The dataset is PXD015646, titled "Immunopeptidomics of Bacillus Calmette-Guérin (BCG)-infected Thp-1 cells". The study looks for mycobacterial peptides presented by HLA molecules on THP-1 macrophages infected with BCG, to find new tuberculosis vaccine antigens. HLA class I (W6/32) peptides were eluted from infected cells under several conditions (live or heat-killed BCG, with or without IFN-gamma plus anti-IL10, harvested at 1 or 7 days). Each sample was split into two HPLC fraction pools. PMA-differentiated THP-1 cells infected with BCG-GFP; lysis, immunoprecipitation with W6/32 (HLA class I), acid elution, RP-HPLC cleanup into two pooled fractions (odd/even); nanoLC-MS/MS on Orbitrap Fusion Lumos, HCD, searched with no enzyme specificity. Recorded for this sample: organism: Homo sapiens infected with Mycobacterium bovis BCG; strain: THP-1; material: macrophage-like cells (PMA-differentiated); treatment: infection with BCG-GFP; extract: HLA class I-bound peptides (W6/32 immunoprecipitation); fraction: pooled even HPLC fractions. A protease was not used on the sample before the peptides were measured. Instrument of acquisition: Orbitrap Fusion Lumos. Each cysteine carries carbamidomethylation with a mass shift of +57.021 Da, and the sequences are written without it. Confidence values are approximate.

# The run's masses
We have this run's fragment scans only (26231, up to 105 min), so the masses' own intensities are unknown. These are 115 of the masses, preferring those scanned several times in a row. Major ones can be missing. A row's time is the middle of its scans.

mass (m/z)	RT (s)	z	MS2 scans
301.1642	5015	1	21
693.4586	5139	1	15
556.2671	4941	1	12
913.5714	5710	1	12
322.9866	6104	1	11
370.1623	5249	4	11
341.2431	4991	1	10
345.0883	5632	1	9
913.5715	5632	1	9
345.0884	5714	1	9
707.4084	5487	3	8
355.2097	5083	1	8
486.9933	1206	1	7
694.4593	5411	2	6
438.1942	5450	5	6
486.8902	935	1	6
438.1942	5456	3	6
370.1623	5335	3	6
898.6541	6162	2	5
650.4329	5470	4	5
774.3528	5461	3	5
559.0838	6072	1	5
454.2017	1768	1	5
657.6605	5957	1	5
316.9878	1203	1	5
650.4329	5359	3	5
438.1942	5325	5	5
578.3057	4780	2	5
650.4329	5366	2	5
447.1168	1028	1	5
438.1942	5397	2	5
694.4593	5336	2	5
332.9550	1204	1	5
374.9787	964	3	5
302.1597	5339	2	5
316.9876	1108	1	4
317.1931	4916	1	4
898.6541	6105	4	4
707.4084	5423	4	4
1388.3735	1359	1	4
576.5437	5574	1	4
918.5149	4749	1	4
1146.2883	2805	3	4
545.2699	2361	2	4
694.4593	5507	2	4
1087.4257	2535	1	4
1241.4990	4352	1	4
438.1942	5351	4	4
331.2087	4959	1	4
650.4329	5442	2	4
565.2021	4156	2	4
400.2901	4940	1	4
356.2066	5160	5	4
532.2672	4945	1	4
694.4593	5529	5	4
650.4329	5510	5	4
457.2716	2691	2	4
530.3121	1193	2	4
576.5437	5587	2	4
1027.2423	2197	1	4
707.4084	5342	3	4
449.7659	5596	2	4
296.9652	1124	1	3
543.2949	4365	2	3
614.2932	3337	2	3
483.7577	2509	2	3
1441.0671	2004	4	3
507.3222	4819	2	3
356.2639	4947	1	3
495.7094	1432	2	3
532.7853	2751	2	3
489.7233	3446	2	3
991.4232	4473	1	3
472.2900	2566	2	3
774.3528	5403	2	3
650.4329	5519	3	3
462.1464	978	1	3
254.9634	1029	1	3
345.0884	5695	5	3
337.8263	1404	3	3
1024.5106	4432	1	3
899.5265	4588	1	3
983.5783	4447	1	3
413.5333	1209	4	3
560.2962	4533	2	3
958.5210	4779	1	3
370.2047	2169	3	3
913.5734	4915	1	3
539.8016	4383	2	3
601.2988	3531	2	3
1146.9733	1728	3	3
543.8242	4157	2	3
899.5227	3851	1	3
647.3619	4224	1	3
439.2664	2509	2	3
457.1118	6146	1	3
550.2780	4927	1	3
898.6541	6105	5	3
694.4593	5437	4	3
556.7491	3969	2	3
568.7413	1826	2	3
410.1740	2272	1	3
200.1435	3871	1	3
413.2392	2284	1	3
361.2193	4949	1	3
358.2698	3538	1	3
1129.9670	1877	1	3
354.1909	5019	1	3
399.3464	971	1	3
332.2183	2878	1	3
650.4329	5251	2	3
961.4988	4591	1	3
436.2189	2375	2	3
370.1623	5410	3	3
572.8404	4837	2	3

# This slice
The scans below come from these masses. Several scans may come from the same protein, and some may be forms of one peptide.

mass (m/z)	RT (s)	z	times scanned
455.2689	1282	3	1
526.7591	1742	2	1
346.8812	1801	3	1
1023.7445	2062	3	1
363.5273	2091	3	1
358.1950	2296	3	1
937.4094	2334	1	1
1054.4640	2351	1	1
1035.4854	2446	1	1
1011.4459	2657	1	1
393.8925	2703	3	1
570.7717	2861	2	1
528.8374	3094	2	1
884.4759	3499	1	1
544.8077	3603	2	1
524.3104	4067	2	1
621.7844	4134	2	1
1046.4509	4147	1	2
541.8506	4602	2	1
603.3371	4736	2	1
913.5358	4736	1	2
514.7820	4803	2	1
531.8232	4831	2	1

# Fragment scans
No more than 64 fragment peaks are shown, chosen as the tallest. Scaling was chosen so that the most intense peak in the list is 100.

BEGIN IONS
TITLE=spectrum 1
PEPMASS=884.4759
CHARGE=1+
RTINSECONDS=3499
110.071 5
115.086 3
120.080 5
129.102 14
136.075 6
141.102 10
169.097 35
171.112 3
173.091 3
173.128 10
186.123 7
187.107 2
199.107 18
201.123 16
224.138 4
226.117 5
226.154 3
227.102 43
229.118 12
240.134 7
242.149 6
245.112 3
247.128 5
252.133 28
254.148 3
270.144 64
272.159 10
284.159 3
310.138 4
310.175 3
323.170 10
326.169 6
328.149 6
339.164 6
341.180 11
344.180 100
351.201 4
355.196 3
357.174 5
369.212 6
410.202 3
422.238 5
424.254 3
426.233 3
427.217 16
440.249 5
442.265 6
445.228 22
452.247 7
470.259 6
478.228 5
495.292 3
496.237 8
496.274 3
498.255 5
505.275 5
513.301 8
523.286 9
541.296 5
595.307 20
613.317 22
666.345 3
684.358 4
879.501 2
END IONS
Marked peaks: y2+ = 247.128; y3+ = 344.180; y4+ = 445.228; y6+ = 613.317; y7+ = 684.358; b2+ = 201.123; b3+ = 272.159; b4+ = 369.212; b5+ = 440.249; b6+ = 541.296; y2-H2O+ = 229.118; y3-H2O+ = 326.169; y4-H2O+ = 427.217; y5-H2O+ = 498.255; y6-H2O+ = 595.307; y7-H2O+ = 666.345; b4-H2O+ = 351.201; b5-H2O+ = 422.238; b6-H2O+ = 523.286; a2+ = 173.128; a6+ = 513.301; internal APA = 240.134; internal PAT-H2O = 252.133; internal PAT = 270.144; internal TPE-H2O = 310.138; internal TPE = 328.149; internal APAT = 341.180; internal PATPE = 496.237
Candidate: SLAPATPEV (99%)

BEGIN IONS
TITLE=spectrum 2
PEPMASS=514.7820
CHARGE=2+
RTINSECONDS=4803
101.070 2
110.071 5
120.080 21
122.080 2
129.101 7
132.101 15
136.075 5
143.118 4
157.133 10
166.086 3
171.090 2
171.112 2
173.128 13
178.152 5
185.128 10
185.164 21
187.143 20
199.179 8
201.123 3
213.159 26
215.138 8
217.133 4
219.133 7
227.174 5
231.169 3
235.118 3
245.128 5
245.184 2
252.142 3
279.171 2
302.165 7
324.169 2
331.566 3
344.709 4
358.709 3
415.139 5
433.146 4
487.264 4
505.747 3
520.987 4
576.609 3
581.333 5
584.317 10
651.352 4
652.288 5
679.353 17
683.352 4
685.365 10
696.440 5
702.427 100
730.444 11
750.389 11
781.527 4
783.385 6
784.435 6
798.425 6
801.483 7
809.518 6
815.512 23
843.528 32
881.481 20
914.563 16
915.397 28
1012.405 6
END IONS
Marked peaks: y1+ = 166.086; y2+ = 279.171; y4+ = 487.264; y5+ = 584.317; y7+ = 784.435; y8+ = 881.481; b2+ = 245.128; b6+ = 679.353; b7+ = 750.389; a2+ = 217.133; imm H = 110.071; imm F = 120.080
Candidate: FPSLPHALF (99%)

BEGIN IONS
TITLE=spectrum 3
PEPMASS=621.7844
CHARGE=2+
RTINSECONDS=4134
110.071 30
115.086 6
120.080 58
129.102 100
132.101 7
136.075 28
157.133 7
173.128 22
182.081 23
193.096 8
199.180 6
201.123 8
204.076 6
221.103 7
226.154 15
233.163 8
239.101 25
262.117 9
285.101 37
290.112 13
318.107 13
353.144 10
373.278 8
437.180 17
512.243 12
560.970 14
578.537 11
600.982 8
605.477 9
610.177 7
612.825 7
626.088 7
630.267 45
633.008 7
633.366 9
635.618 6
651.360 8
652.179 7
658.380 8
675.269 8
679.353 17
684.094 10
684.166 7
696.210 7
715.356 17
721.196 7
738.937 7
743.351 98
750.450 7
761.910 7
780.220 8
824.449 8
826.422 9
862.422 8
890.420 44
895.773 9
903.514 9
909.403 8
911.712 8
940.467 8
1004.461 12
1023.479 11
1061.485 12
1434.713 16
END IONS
Marked peaks: y1+ = 182.081; y2+ = 239.101; y3+ = 353.144; b2+ = 285.101; b5+ = 630.267; b6+ = 743.351; b7+ = 890.420; b8+ = 1004.461; b9+ = 1061.485; b2-CH4SO+ = 221.103; b6-CH4SO+ = 679.353; b7-CH4SO+ = 826.422; b8-CH4SO+ = 940.467; a6+ = 715.356; a7+ = 862.422; internal FN = 262.117; imm H = 110.071; imm F = 120.080; imm Y = 136.075
Candidate: HM[Oxidation]PTFLFNGY (99%)

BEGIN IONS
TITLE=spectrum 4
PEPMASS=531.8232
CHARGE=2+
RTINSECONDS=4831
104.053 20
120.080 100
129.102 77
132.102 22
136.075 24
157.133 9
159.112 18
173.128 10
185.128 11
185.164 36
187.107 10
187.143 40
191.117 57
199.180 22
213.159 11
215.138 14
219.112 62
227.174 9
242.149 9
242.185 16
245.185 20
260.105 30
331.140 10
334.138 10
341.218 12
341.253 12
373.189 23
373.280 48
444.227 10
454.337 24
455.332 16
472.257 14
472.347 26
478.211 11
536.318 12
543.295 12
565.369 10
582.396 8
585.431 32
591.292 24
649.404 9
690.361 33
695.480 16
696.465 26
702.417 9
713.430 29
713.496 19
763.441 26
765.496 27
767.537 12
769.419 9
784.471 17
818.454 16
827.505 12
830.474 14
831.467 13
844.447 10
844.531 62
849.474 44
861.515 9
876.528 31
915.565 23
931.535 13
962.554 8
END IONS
Marked peaks: y1+ = 132.102; y2+ = 245.185; y3+ = 373.280; y4+ = 472.347; y5+ = 585.431; y6+ = 713.496; y7+ = 844.531; y8+ = 915.565; b2+ = 219.112; b4+ = 478.211; b5+ = 591.292; b6+ = 690.361; b7+ = 818.454; b8+ = 931.535; y2-H2O+ = 227.174; y4-H2O+ = 454.337; y6-NH3+ = 696.465; y7-NH3+ = 827.505; a2+ = 191.117; internal LV-CO = 185.164; internal LV = 213.159; internal QL = 242.149; internal KI = 242.185; internal MQ = 260.105; internal AMQ = 331.140; internal QLV = 341.218; internal LVK = 341.253; internal MQL = 373.189; internal AMQL = 444.227; internal MQLV = 472.257; imm M = 104.053; imm F = 120.080
Candidate: FAMQLVKIL (99%)

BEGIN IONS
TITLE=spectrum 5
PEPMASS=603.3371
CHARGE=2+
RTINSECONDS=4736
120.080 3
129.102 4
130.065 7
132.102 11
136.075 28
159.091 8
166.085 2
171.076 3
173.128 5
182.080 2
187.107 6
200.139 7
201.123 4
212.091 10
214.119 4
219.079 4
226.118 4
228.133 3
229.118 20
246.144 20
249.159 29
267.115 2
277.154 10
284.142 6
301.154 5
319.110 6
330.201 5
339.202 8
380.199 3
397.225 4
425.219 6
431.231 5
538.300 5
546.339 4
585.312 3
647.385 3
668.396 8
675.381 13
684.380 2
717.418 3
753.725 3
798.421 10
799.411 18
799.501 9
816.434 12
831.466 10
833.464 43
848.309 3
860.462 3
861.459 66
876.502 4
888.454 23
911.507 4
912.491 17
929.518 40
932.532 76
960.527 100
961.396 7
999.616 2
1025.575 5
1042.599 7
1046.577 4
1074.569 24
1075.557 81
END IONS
Marked peaks: y1+ = 132.102; y2+ = 246.144; y6+ = 816.434; y7+ = 929.518; y8+ = 1042.599; b2+ = 277.154; b4+ = 546.339; b5+ = 675.381; b6+ = 861.459; b6++ = 431.231; b7+ = 960.527; b8+ = 1074.569; y2-H2O+ = 228.133; y2-NH3+ = 229.118; y6-H2O+ = 798.421; y6-NH3+ = 799.411; y7-H2O+ = 911.507; y7-NH3+ = 912.491; y8-NH3+ = 1025.575; a2+ = 249.159; a5+ = 647.385; a6+ = 833.464; a7+ = 932.532; a8+ = 1046.577; internal VN = 214.119; internal LREW = 585.312; imm Y = 136.075; imm W = 159.091
Candidate: YLLREWVNL (99%)

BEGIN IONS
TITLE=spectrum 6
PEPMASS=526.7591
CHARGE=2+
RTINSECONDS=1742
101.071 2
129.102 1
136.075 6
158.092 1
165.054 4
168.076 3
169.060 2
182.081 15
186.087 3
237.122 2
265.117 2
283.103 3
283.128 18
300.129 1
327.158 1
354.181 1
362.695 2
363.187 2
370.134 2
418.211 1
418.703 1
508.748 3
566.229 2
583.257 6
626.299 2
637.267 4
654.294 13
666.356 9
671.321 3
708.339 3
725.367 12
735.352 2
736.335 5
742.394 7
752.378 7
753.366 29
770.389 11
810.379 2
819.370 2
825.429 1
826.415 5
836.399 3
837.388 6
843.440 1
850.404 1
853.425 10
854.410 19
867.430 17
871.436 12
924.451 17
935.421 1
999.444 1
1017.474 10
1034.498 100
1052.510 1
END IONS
Marked peaks: y1+ = 182.081; y2+ = 283.128; y6+ = 666.356; y8+ = 867.430; y9+ = 924.451; b2+ = 186.087; b3+ = 300.129; b7+ = 671.321; b8+ = 770.389; b9+ = 871.436; y2-H2O+ = 265.117; y8-NH3+ = 850.404; b2-H2O+ = 168.076; b2-NH3+ = 169.060; b3-NH3+ = 283.103; b4-NH3+ = 370.134; b6-NH3+ = 583.257; b7-NH3+ = 654.294; b7-H2O++ = 327.158; b8-H2O+ = 752.378; b8-NH3+ = 753.366; b9-H2O+ = 853.425; b9-NH3+ = 854.410; a1+ = 101.071; a2+ = 158.092; a8+ = 742.394; a9+ = 843.440; p+ = 1052.510; imm Y = 136.075
Candidate: QGNSGRAVTY (99%)

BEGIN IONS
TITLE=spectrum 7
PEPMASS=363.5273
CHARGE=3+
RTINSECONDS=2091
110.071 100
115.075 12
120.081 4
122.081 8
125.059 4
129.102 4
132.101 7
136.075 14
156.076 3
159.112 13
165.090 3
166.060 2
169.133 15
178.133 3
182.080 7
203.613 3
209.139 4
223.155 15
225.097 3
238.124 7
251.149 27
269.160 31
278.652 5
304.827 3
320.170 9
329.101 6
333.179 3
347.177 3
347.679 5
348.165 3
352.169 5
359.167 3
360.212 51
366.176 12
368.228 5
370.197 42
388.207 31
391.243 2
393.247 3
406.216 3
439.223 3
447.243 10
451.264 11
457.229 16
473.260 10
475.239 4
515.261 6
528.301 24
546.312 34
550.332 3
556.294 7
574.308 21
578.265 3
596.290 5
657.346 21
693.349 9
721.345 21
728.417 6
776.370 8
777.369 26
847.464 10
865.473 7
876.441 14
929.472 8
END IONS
Marked peaks: y1+ = 132.101; y2+ = 269.160; y3+ = 368.228; y4+ = 515.261; b2+ = 251.149; b3+ = 388.207; b4+ = 475.239; b4++ = 238.124; b5+ = 574.308; b6+ = 721.345; y4-CH4SO+ = 451.264; y5-CH4SO+ = 550.332; b3-H2O+ = 370.197; b4-H2O+ = 457.229; b5-H2O+ = 556.294; b5-H2O++ = 278.652; b6-CH4SO+ = 657.346; b6-H2O++ = 352.169; a2+ = 223.155; a3+ = 360.212; a4+ = 447.243; a5+ = 546.312; a6+ = 693.349; internal HS = 225.097; imm H = 110.071
Candidate: HLHSVM[Oxidation]VHL (99%)

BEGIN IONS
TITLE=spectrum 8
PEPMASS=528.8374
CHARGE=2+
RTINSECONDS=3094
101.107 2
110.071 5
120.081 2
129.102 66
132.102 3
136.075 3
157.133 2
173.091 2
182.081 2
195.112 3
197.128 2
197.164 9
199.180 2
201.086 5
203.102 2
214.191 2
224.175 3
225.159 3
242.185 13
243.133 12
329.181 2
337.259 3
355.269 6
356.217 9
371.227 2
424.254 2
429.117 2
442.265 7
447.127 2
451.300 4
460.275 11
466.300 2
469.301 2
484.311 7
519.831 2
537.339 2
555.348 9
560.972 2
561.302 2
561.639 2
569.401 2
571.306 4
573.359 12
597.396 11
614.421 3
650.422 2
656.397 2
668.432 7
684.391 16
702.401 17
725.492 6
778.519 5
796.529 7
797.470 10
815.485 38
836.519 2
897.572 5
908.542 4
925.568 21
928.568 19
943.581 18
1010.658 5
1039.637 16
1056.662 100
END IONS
Marked peaks: y1+ = 132.102; y4+ = 460.275; y5+ = 573.359; y6+ = 702.401; y7+ = 815.485; y8+ = 928.568; b2+ = 242.185; b3+ = 355.269; b4+ = 484.311; b5+ = 597.396; b6+ = 725.492; b7+ = 796.529; b8+ = 925.568; y2-H2O+ = 243.133; y4-H2O+ = 442.265; y5-H2O+ = 555.348; y6-H2O+ = 684.391; y7-H2O+ = 797.470; b2-H2O+ = 224.175; b2-NH3+ = 225.159; b3-H2O+ = 337.259; b4-H2O+ = 466.300; b7-H2O+ = 778.519; b8-NH3+ = 908.542; a1+ = 101.107; a2+ = 214.191; a5+ = 569.401; a8+ = 897.572; p-H2O++ = 519.831; p+ = 1056.662; internal AE-CO = 173.091; internal AE = 201.086; internal KAE = 329.181; internal LIE = 356.217; internal ELK = 371.227; internal LIEL = 469.301
Candidate: KLIELKAEI (99%)

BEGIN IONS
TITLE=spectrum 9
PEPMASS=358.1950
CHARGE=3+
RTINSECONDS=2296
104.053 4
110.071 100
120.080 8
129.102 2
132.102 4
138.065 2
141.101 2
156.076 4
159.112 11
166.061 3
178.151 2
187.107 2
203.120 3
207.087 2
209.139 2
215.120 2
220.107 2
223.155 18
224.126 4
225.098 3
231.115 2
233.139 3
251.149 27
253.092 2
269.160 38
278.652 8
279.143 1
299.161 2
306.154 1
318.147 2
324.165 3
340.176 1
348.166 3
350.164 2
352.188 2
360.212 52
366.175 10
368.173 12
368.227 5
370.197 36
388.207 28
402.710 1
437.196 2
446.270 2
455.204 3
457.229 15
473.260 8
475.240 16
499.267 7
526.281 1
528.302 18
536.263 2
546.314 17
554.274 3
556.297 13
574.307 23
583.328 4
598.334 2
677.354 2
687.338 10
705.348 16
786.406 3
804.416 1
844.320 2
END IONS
Relative to scan 7, this peptide measures about 16.00 Da lighter. Shared peaks include scan 7's b2+, b3+, b4+, b5+, y1+, y2+ and y3+. Moved by the same mass: that scan's b6+ to 705.348, y4+ to 499.267.
Marked peaks: y1+ = 132.102; y2+ = 269.160; y3+ = 368.227; y4+ = 499.267; y5+ = 598.334; b2+ = 251.149; b3+ = 388.207; b4+ = 475.240; b5+ = 574.307; b6+ = 705.348; b7+ = 804.416; b7++ = 402.710; b2-H2O+ = 233.139; b3-H2O+ = 370.197; b4-H2O+ = 457.229; b5-H2O+ = 556.297; b5-H2O++ = 278.652; b6-H2O+ = 687.338; b7-H2O+ = 786.406; a2+ = 223.155; a3+ = 360.212; a5+ = 546.314; a6+ = 677.354; p-H2O+++ = 352.188; internal SV-CO = 159.112; internal SV = 187.107; internal VM-CO = 203.120; internal HS-H2O = 207.087; internal HS = 225.098; internal VM = 231.115; internal HSV-H2O = 306.154; internal SVM = 318.147; internal HSV = 324.165; internal MVH = 368.173; internal HSVM = 455.204; imm M = 104.053; imm H = 110.071
Candidate: HLHSVMVHL (99%)

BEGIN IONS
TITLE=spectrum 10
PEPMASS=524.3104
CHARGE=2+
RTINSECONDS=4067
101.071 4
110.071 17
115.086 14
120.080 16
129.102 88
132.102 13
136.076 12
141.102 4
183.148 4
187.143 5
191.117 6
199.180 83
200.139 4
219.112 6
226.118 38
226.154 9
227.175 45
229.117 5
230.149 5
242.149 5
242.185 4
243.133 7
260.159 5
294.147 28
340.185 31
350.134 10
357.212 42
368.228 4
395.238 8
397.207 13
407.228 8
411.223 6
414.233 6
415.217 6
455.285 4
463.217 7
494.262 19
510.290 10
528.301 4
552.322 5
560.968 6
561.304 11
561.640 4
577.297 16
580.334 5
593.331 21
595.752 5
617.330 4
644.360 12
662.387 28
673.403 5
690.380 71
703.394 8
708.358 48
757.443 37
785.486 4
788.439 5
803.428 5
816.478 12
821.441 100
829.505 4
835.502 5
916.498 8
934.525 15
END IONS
Marked peaks: y2+ = 294.147; y3+ = 407.228; y4+ = 494.262; y5+ = 593.331; y6+ = 708.358; y7+ = 821.441; y7++ = 411.223; y8+ = 934.525; b2+ = 227.175; b4+ = 455.285; y2-CH4SO+ = 230.149; y6-CH4SO+ = 644.360; y7-CH4SO+ = 757.443; y7-H2O+ = 803.428; a2+ = 199.180; internal LDVS = 415.217
Candidate: LLLDVSIKM[Oxidation] (99%)

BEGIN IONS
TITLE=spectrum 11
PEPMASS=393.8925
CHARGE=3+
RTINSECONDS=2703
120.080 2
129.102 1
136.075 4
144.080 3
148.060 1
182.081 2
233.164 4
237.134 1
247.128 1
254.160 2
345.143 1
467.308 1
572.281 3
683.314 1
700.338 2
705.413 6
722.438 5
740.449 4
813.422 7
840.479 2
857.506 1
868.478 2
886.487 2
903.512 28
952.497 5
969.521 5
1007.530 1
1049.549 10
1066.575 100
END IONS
Marked peaks: y1+ = 182.081; y2+ = 345.143; y4+ = 572.281; y5+ = 700.338; y6+ = 813.422; y7+ = 969.521; y8+ = 1066.575; y5-NH3+ = 683.314; y7-NH3+ = 952.497; y8-NH3+ = 1049.549; internal PR = 254.160; internal PRLQAR = 722.438; imm Y = 136.075
Candidate: LPRLQARYY (99%)

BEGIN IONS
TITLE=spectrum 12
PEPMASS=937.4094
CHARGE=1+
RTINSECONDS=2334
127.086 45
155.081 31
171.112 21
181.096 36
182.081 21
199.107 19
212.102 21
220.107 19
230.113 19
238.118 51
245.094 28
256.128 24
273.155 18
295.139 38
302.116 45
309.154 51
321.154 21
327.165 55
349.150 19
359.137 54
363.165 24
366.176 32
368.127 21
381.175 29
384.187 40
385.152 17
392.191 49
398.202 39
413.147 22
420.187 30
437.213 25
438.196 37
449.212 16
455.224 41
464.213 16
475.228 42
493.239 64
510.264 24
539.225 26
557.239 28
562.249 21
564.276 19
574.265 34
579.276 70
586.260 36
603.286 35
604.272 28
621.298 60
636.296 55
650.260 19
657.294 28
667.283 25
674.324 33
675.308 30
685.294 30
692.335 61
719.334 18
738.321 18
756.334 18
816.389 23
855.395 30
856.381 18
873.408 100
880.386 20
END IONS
Marked peaks: y1+ = 182.081; y3+ = 381.175; y5+ = 579.276; y6+ = 636.296; y8+ = 880.386; b2+ = 155.081; b3+ = 302.116; b4+ = 359.137; b6+ = 557.239; b7+ = 685.294; b8+ = 756.334; y3-H2O+ = 363.165; y4-H2O+ = 464.213; y5-NH3+ = 562.249; y7-CH4SO+ = 719.334; y8-CH4SO+ = 816.389; b3-CH4SO+ = 238.118; b4-CH4SO+ = 295.139; b5-CH4SO+ = 392.191; b6-CH4SO+ = 493.239; b6-H2O+ = 539.225; b7-CH4SO+ = 621.298; b7-H2O+ = 667.283; b8-CH4SO+ = 692.335; b8-H2O+ = 738.321; a2+ = 127.086; p-CH4SO+ = 873.408; internal GPT = 256.128; internal PTQ-H2O = 309.154; internal PTQ = 327.165; internal GPTQ = 384.187; internal PTQA = 398.202
Candidate: GPM[Oxidation]GPTQAY (99%)

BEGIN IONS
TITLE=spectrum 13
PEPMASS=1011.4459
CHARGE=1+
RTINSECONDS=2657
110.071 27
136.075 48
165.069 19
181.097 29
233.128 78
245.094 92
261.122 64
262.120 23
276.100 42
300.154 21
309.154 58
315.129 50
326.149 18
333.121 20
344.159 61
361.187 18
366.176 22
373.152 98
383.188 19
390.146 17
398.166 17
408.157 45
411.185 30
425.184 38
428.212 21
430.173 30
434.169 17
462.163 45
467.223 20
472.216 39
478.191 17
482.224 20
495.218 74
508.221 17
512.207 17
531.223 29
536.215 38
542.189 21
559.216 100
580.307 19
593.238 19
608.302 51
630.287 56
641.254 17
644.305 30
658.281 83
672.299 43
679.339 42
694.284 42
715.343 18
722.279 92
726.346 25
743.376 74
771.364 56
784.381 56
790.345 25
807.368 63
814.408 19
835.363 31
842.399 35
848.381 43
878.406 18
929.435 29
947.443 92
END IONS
Marked peaks: y8+ = 848.381; b2+ = 261.122; b3+ = 408.157; b4+ = 536.215; b5+ = 593.238; b6+ = 722.279; b7+ = 835.363; y8-CH4SO+ = 784.381; b3-CH4SO+ = 344.159; b4-CH4SO+ = 472.216; b6-CH4SO+ = 658.281; b7-CH4SO+ = 771.364; b8-CH4SO+ = 842.399; a2+ = 233.128; a4+ = 508.221; a6+ = 694.284; a7+ = 807.368; p-CH4SO+ = 947.443; imm Y = 136.075
Candidate: YPM[Oxidation]QGELAS (99%)

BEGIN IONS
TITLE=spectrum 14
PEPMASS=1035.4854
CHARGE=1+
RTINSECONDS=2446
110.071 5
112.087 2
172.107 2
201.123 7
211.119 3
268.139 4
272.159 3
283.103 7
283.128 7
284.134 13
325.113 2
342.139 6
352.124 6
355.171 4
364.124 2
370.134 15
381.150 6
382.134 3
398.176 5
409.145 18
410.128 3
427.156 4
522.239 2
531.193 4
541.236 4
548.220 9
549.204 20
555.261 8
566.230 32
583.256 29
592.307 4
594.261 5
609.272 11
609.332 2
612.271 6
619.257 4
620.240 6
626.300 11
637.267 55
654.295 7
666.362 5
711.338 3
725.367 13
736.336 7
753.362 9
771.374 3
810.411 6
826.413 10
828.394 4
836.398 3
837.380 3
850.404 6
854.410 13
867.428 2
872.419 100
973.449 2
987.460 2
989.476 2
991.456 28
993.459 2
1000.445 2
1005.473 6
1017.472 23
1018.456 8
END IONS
Against scan 6, the neutral mass is about 17.03 Da lighter. Recurring here: scan 6's y2+ and y8+. Shifted by that mass: scan 6's b3+ to 283.103, b7+ to 654.295, b8+ to 753.362, b9+ to 854.410.
Marked peaks: y2+ = 283.128; y5+ = 609.332; y8+ = 867.428; b3+ = 283.103; b4+ = 370.134; b5+ = 427.156; b6+ = 583.256; b7+ = 654.295; b8+ = 753.362; b9+ = 854.410; y5-NH3+ = 592.307; y8-NH3+ = 850.404; b5-H2O+ = 409.145; b5-NH3+ = 410.128; b6-NH3+ = 566.230; b7-NH3+ = 637.267; b8-NH3+ = 736.336; b9-H2O+ = 836.398; b9-NH3+ = 837.380; a4+ = 342.139; a6+ = 555.261; a7+ = 626.300; a8+ = 725.367; a9+ = 826.413; p-H2O+ = 1017.472; p-NH3+ = 1018.456; internal VT = 201.123; internal AVT = 272.159; imm R-NH3 = 112.087
Candidate: [Gln->pyro-Glu]-QGNSGRAVTY (99%)

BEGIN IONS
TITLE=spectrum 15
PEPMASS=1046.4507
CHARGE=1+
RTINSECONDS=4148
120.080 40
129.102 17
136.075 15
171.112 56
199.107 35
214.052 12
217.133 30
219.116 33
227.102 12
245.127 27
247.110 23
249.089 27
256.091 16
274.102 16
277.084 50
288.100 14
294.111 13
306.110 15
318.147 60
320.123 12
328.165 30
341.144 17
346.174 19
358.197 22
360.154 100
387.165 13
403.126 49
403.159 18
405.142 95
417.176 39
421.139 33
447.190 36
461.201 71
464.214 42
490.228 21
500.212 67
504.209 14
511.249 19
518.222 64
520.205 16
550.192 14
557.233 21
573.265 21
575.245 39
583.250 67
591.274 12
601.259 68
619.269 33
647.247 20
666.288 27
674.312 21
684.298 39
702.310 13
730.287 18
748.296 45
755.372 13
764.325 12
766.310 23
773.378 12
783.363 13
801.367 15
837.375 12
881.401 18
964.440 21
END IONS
Marked peaks: b2+ = 199.107; b3+ = 346.174; b4+ = 461.201; b5+ = 518.222; b6+ = 619.269; b7+ = 766.310; y8-CH4SO+ = 881.401; b5-H2O+ = 500.212; b6-H2O+ = 601.259; b7-CH4SO+ = 702.310; b7-H2O+ = 748.296; a2+ = 171.112; a5+ = 490.228; a6+ = 591.274; internal DGT-H2O = 256.091; internal DGT = 274.102; internal GTM[Oxidation]-H2O = 288.100; internal GTM[Oxidation] = 306.110; internal FDG = 320.123; internal PFD = 360.154; internal PFDG = 417.176; internal DGTM[Oxidation] = 421.139; imm F = 120.080; imm Y = 136.075
Candidate: TPFDGTM[Oxidation]VY (99%)

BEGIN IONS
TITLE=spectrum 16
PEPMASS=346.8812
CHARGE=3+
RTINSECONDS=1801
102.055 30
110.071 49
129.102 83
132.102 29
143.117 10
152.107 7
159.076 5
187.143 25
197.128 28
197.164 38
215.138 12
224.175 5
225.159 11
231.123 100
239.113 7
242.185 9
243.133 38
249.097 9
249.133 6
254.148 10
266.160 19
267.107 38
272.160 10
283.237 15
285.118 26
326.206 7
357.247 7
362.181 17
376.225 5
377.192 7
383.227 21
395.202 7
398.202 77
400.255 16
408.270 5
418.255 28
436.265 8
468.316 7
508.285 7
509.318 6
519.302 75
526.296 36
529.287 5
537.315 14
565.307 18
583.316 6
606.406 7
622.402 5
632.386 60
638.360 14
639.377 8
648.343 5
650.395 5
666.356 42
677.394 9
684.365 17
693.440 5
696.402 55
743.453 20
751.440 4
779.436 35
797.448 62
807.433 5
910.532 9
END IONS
Marked peaks: y1+ = 132.102; y3+ = 398.202; y4+ = 526.296; y5+ = 639.377; y6+ = 696.402; y7+ = 797.448; y8+ = 910.532; b2+ = 242.185; b4+ = 400.255; y2-H2O+ = 243.133; y4-H2O+ = 508.285; y7-H2O+ = 779.436; b2-H2O+ = 224.175; b2-NH3+ = 225.159; b3-NH3+ = 326.206; b4-NH3+ = 383.227; internal LTG-H2O = 254.148; internal LTG = 272.160; internal KHE-H2O = 377.192; internal KHE = 395.202; internal GIKH = 436.265; imm E = 102.055; imm H = 110.071
Candidate: KLTGIKHEL (99%)

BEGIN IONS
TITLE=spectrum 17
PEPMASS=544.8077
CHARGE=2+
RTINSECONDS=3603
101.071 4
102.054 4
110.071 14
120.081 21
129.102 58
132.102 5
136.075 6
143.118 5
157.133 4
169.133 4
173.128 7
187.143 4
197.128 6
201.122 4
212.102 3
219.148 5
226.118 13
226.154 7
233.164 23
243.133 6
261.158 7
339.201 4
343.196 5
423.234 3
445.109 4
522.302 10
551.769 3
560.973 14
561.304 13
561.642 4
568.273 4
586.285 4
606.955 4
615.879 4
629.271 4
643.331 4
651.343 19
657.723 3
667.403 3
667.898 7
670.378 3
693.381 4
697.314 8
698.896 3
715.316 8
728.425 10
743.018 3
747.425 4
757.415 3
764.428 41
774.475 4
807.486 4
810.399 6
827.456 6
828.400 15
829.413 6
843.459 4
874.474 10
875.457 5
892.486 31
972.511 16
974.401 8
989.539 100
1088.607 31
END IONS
Marked peaks: y3+ = 423.234; y4+ = 522.302; y5+ = 651.343; y6+ = 764.428; y7+ = 892.486; y8+ = 989.539; b2+ = 197.128; y7-H2O+ = 874.474; y7-NH3+ = 875.457; y8-NH3+ = 972.511; a2+ = 169.133; p+ = 1088.607; internal VT-CO = 173.128; internal VT = 201.122; internal PQ = 226.118; internal IE = 243.133; internal PQI = 339.201; imm Q = 101.071; imm E = 102.054; imm F = 120.081
Candidate: VPQIEVTRF (99%)

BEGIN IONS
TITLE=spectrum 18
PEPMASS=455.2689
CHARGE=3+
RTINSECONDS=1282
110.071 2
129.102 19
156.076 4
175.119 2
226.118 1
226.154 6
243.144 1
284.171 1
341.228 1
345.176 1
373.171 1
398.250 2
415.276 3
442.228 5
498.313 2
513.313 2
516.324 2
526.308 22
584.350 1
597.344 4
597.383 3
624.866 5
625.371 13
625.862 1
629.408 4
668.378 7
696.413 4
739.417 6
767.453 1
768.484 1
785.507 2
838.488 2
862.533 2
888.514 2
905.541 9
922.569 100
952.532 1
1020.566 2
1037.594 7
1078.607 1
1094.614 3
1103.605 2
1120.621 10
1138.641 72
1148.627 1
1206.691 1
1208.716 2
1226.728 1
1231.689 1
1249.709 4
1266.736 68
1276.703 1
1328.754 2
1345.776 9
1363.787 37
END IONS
Marked peaks: y1+ = 175.119; y5+ = 516.324; y6+ = 629.408; y7+ = 785.507; y8+ = 922.569; y9+ = 1037.594; y10+ = 1138.641; y11+ = 1266.736; b2+ = 226.154; b4+ = 442.228; y7-NH3+ = 768.484; y8-NH3+ = 905.541; y9-NH3+ = 1020.566; y10-H2O+ = 1120.621; y11-NH3+ = 1249.709; y11-H2O++ = 624.866; p+ = 1363.787; internal KTD = 345.176; imm H = 110.071
Candidate: PKTDHRLGKVGR (99%)

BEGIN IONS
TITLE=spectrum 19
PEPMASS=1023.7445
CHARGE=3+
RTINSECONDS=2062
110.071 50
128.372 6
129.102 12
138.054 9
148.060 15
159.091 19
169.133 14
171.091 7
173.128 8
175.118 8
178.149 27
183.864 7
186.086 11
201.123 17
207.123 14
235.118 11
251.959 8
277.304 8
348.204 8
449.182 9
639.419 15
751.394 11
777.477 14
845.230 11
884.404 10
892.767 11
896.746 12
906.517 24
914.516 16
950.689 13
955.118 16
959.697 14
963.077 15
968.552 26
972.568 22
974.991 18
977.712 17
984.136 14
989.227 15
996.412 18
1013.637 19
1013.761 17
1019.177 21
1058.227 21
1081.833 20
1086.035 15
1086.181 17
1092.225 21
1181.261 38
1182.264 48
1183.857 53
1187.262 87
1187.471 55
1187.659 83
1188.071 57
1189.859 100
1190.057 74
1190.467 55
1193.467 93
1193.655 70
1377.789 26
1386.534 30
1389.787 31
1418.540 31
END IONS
Marked peaks: no assignments
Candidate: unknown

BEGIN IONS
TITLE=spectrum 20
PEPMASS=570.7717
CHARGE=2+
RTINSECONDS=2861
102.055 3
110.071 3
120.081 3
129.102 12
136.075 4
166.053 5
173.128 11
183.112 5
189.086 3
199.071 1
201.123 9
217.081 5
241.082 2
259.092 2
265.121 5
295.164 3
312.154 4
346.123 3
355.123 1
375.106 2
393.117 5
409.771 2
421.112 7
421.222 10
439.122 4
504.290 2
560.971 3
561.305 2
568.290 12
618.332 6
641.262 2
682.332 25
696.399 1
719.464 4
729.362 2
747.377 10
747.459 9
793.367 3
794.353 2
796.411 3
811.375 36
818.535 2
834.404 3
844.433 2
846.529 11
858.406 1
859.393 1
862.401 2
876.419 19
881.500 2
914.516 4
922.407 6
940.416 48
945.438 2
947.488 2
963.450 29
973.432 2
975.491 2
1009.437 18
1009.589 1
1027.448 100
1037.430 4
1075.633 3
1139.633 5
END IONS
Marked peaks: y1+ = 166.053; y2+ = 265.121; y3+ = 421.222; y4+ = 568.290; y5+ = 682.332; y6+ = 811.375; y7+ = 940.416; y8+ = 1027.448; b2+ = 201.123; b7+ = 876.419; b8+ = 975.491; y4-CH4SO+ = 504.290; y5-CH4SO+ = 618.332; y6-CH4SO+ = 747.377; y6-H2O+ = 793.367; y6-NH3+ = 794.353; y7-H2O+ = 922.407; y8-CH4SO+ = 963.450; y8-H2O+ = 1009.437; b2-H2O+ = 183.112; b3-H2O+ = 312.154; b7-H2O+ = 858.406; b7-NH3+ = 859.393; a2+ = 173.128; a8+ = 947.488; internal SE-CO = 189.086; internal SE-H2O = 199.071; internal SE = 217.081; internal EE-H2O = 241.082; internal EE = 259.092; internal SEE = 346.123; imm E = 102.055; imm F = 120.081
Candidate: ISEENFRVM[Oxidation] (99%)

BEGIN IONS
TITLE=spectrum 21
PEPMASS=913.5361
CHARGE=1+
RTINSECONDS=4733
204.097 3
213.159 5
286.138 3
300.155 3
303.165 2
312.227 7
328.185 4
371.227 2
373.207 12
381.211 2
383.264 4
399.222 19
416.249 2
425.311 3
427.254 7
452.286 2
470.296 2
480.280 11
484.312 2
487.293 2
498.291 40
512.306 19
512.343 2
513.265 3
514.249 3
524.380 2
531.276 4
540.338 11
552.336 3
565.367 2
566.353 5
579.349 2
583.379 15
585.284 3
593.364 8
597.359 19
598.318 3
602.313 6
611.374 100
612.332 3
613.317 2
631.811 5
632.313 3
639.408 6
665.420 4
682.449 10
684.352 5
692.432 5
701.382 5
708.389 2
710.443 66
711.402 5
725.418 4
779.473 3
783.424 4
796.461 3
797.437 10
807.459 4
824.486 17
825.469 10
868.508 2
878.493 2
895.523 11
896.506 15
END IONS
Marked peaks: y2+ = 204.097; y3+ = 303.165; y4+ = 416.249; y5+ = 531.276; y6+ = 602.313; y7+ = 701.382; b2+ = 213.159; b3+ = 312.227; b4+ = 383.264; b5+ = 498.291; b6+ = 611.374; b7+ = 710.443; b8+ = 824.486; y4-NH3+ = 399.222; y5-H2O+ = 513.265; y5-NH3+ = 514.249; y6-NH3+ = 585.284; y7-NH3+ = 684.352; y8-H2O+ = 796.461; y8-NH3+ = 797.437; b5-H2O+ = 480.280; b6-H2O+ = 593.364; b7-H2O+ = 692.432; b8-NH3+ = 807.459; a5+ = 470.296; a6+ = 583.379; a7+ = 682.449; p-H2O+ = 895.523; p-NH3+ = 896.506; internal VAD = 286.138; internal ADL = 300.155; internal DLV = 328.185
Candidate: VLVADLVNA (99%)

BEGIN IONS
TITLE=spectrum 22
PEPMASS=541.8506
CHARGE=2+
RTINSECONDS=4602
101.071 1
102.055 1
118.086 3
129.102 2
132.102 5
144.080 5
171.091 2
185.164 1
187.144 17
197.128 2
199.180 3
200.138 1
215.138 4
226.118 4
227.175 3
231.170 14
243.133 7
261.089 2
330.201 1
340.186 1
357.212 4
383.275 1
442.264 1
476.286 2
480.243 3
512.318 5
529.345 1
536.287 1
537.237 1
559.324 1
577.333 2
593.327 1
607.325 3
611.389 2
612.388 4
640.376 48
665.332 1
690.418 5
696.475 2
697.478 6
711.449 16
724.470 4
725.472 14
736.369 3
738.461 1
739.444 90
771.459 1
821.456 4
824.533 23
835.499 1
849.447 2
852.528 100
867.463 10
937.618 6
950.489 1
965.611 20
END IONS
Marked peaks: y1+ = 118.086; y2+ = 231.170; b3+ = 383.275; b4+ = 512.318; b5+ = 640.376; b6+ = 739.444; b7+ = 852.528; b8+ = 965.611; b7-NH3+ = 835.499; a6+ = 711.449; a7+ = 824.533; a8+ = 937.618; internal LL-CO = 199.180; internal LL = 227.175; internal LE = 243.133; imm Q = 101.071; imm E = 102.055
Candidate: RLLEQVLLV (98%)
Looks chimeric with: TLAKYLMEL, 2+, precursor 541.30. Ions: y1+ = 132.102; b2+ = 215.138; b5+ = 577.333; b6+ = 690.418; b7+ = 821.456; y7+ = 867.463

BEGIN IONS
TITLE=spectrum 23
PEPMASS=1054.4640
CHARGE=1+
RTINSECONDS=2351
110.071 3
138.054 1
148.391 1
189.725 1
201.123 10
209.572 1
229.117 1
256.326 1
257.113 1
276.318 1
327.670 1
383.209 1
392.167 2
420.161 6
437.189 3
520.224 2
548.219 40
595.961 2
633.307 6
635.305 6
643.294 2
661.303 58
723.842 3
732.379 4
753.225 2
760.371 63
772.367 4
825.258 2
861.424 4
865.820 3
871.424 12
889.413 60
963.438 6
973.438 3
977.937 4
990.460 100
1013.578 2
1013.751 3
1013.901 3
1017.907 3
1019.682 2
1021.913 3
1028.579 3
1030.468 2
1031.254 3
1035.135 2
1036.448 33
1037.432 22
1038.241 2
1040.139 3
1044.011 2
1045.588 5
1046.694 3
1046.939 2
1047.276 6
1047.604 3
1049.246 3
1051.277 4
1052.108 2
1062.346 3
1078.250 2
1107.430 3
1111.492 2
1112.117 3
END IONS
Marked peaks: y5+ = 635.305; y6+ = 772.367; b4+ = 420.161; b5+ = 548.219; b6+ = 661.303; b7+ = 760.371; b8+ = 889.413; b6-H2O+ = 643.294; a4+ = 392.167; a5+ = 520.224; a6+ = 633.307; a7+ = 732.379; a8+ = 861.424; p-CH4SO+ = 990.460; p-H2O+ = 1036.448; p-NH3+ = 1037.432; internal VE-CO = 201.123; internal VE = 229.117; internal GNHQ = 437.189; imm H = 110.071
Candidate: [Gln->pyro-Glu]-QGNHQIVEM[Oxidation] (99%)

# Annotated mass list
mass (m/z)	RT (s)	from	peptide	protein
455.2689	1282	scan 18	PKTDHRLGKVGR	RTRAF
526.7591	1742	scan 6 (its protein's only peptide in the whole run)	QGNSGRAVTY	PLAUR (rests on one peptide)
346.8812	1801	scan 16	KLTGIKHEL	CFL1
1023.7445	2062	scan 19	unlabelled	-
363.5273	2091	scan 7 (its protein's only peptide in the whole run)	HLHSVM[Oxidation]VHL	PMFBP1 (rests on one peptide)
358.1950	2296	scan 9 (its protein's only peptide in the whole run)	HLHSVMVHL	PMFBP1 (rests on one peptide)
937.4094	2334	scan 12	GPM[Oxidation]GPTQAY	ZMIZ1
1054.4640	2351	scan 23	[Gln->pyro-Glu]-QGNHQIVEM[Oxidation]	COPA
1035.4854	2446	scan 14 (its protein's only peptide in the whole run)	[Gln->pyro-Glu]-QGNSGRAVTY	PLAUR (rests on one peptide)
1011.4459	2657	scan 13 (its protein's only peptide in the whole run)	YPM[Oxidation]QGELAS	CXXC5 (rests on one peptide)
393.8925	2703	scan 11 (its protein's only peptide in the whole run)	LPRLQARYY	POR (rests on one peptide)
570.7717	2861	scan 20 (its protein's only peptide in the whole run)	ISEENFRVM[Oxidation]	KIF11 (rests on one peptide)
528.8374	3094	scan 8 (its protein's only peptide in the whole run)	KLIELKAEI	E2F4 (rests on one peptide)
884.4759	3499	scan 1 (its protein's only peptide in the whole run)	SLAPATPEV	CD83 (rests on one peptide)
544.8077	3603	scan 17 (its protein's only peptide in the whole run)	VPQIEVTRF	RELCH (rests on one peptide)
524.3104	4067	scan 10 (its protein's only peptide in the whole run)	LLLDVSIKM[Oxidation]	AHRR (rests on one peptide)
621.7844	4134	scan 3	HM[Oxidation]PTFLFNGY	SASH1
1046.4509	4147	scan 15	TPFDGTM[Oxidation]VY	DHRS12
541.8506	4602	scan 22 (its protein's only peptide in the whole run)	RLLEQVLLV	NOP9 (rests on one peptide)
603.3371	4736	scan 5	YLLREWVNL	CNOT1
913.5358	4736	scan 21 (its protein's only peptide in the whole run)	VLVADLVNA	XIAP (rests on one peptide)
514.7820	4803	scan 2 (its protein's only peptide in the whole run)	FPSLPHALF	ZNF804A (rests on one peptide)
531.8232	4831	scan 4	FAMQLVKIL	CNOT1

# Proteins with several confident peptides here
- Scans 4 and 5: 2 peptides of CCR4-NOT transcription complex subunit 1 (CNOT1, A5YKK6, Homo sapiens). These scans cover residues 1761-1769 and 1854-1862 of its 2376 residues.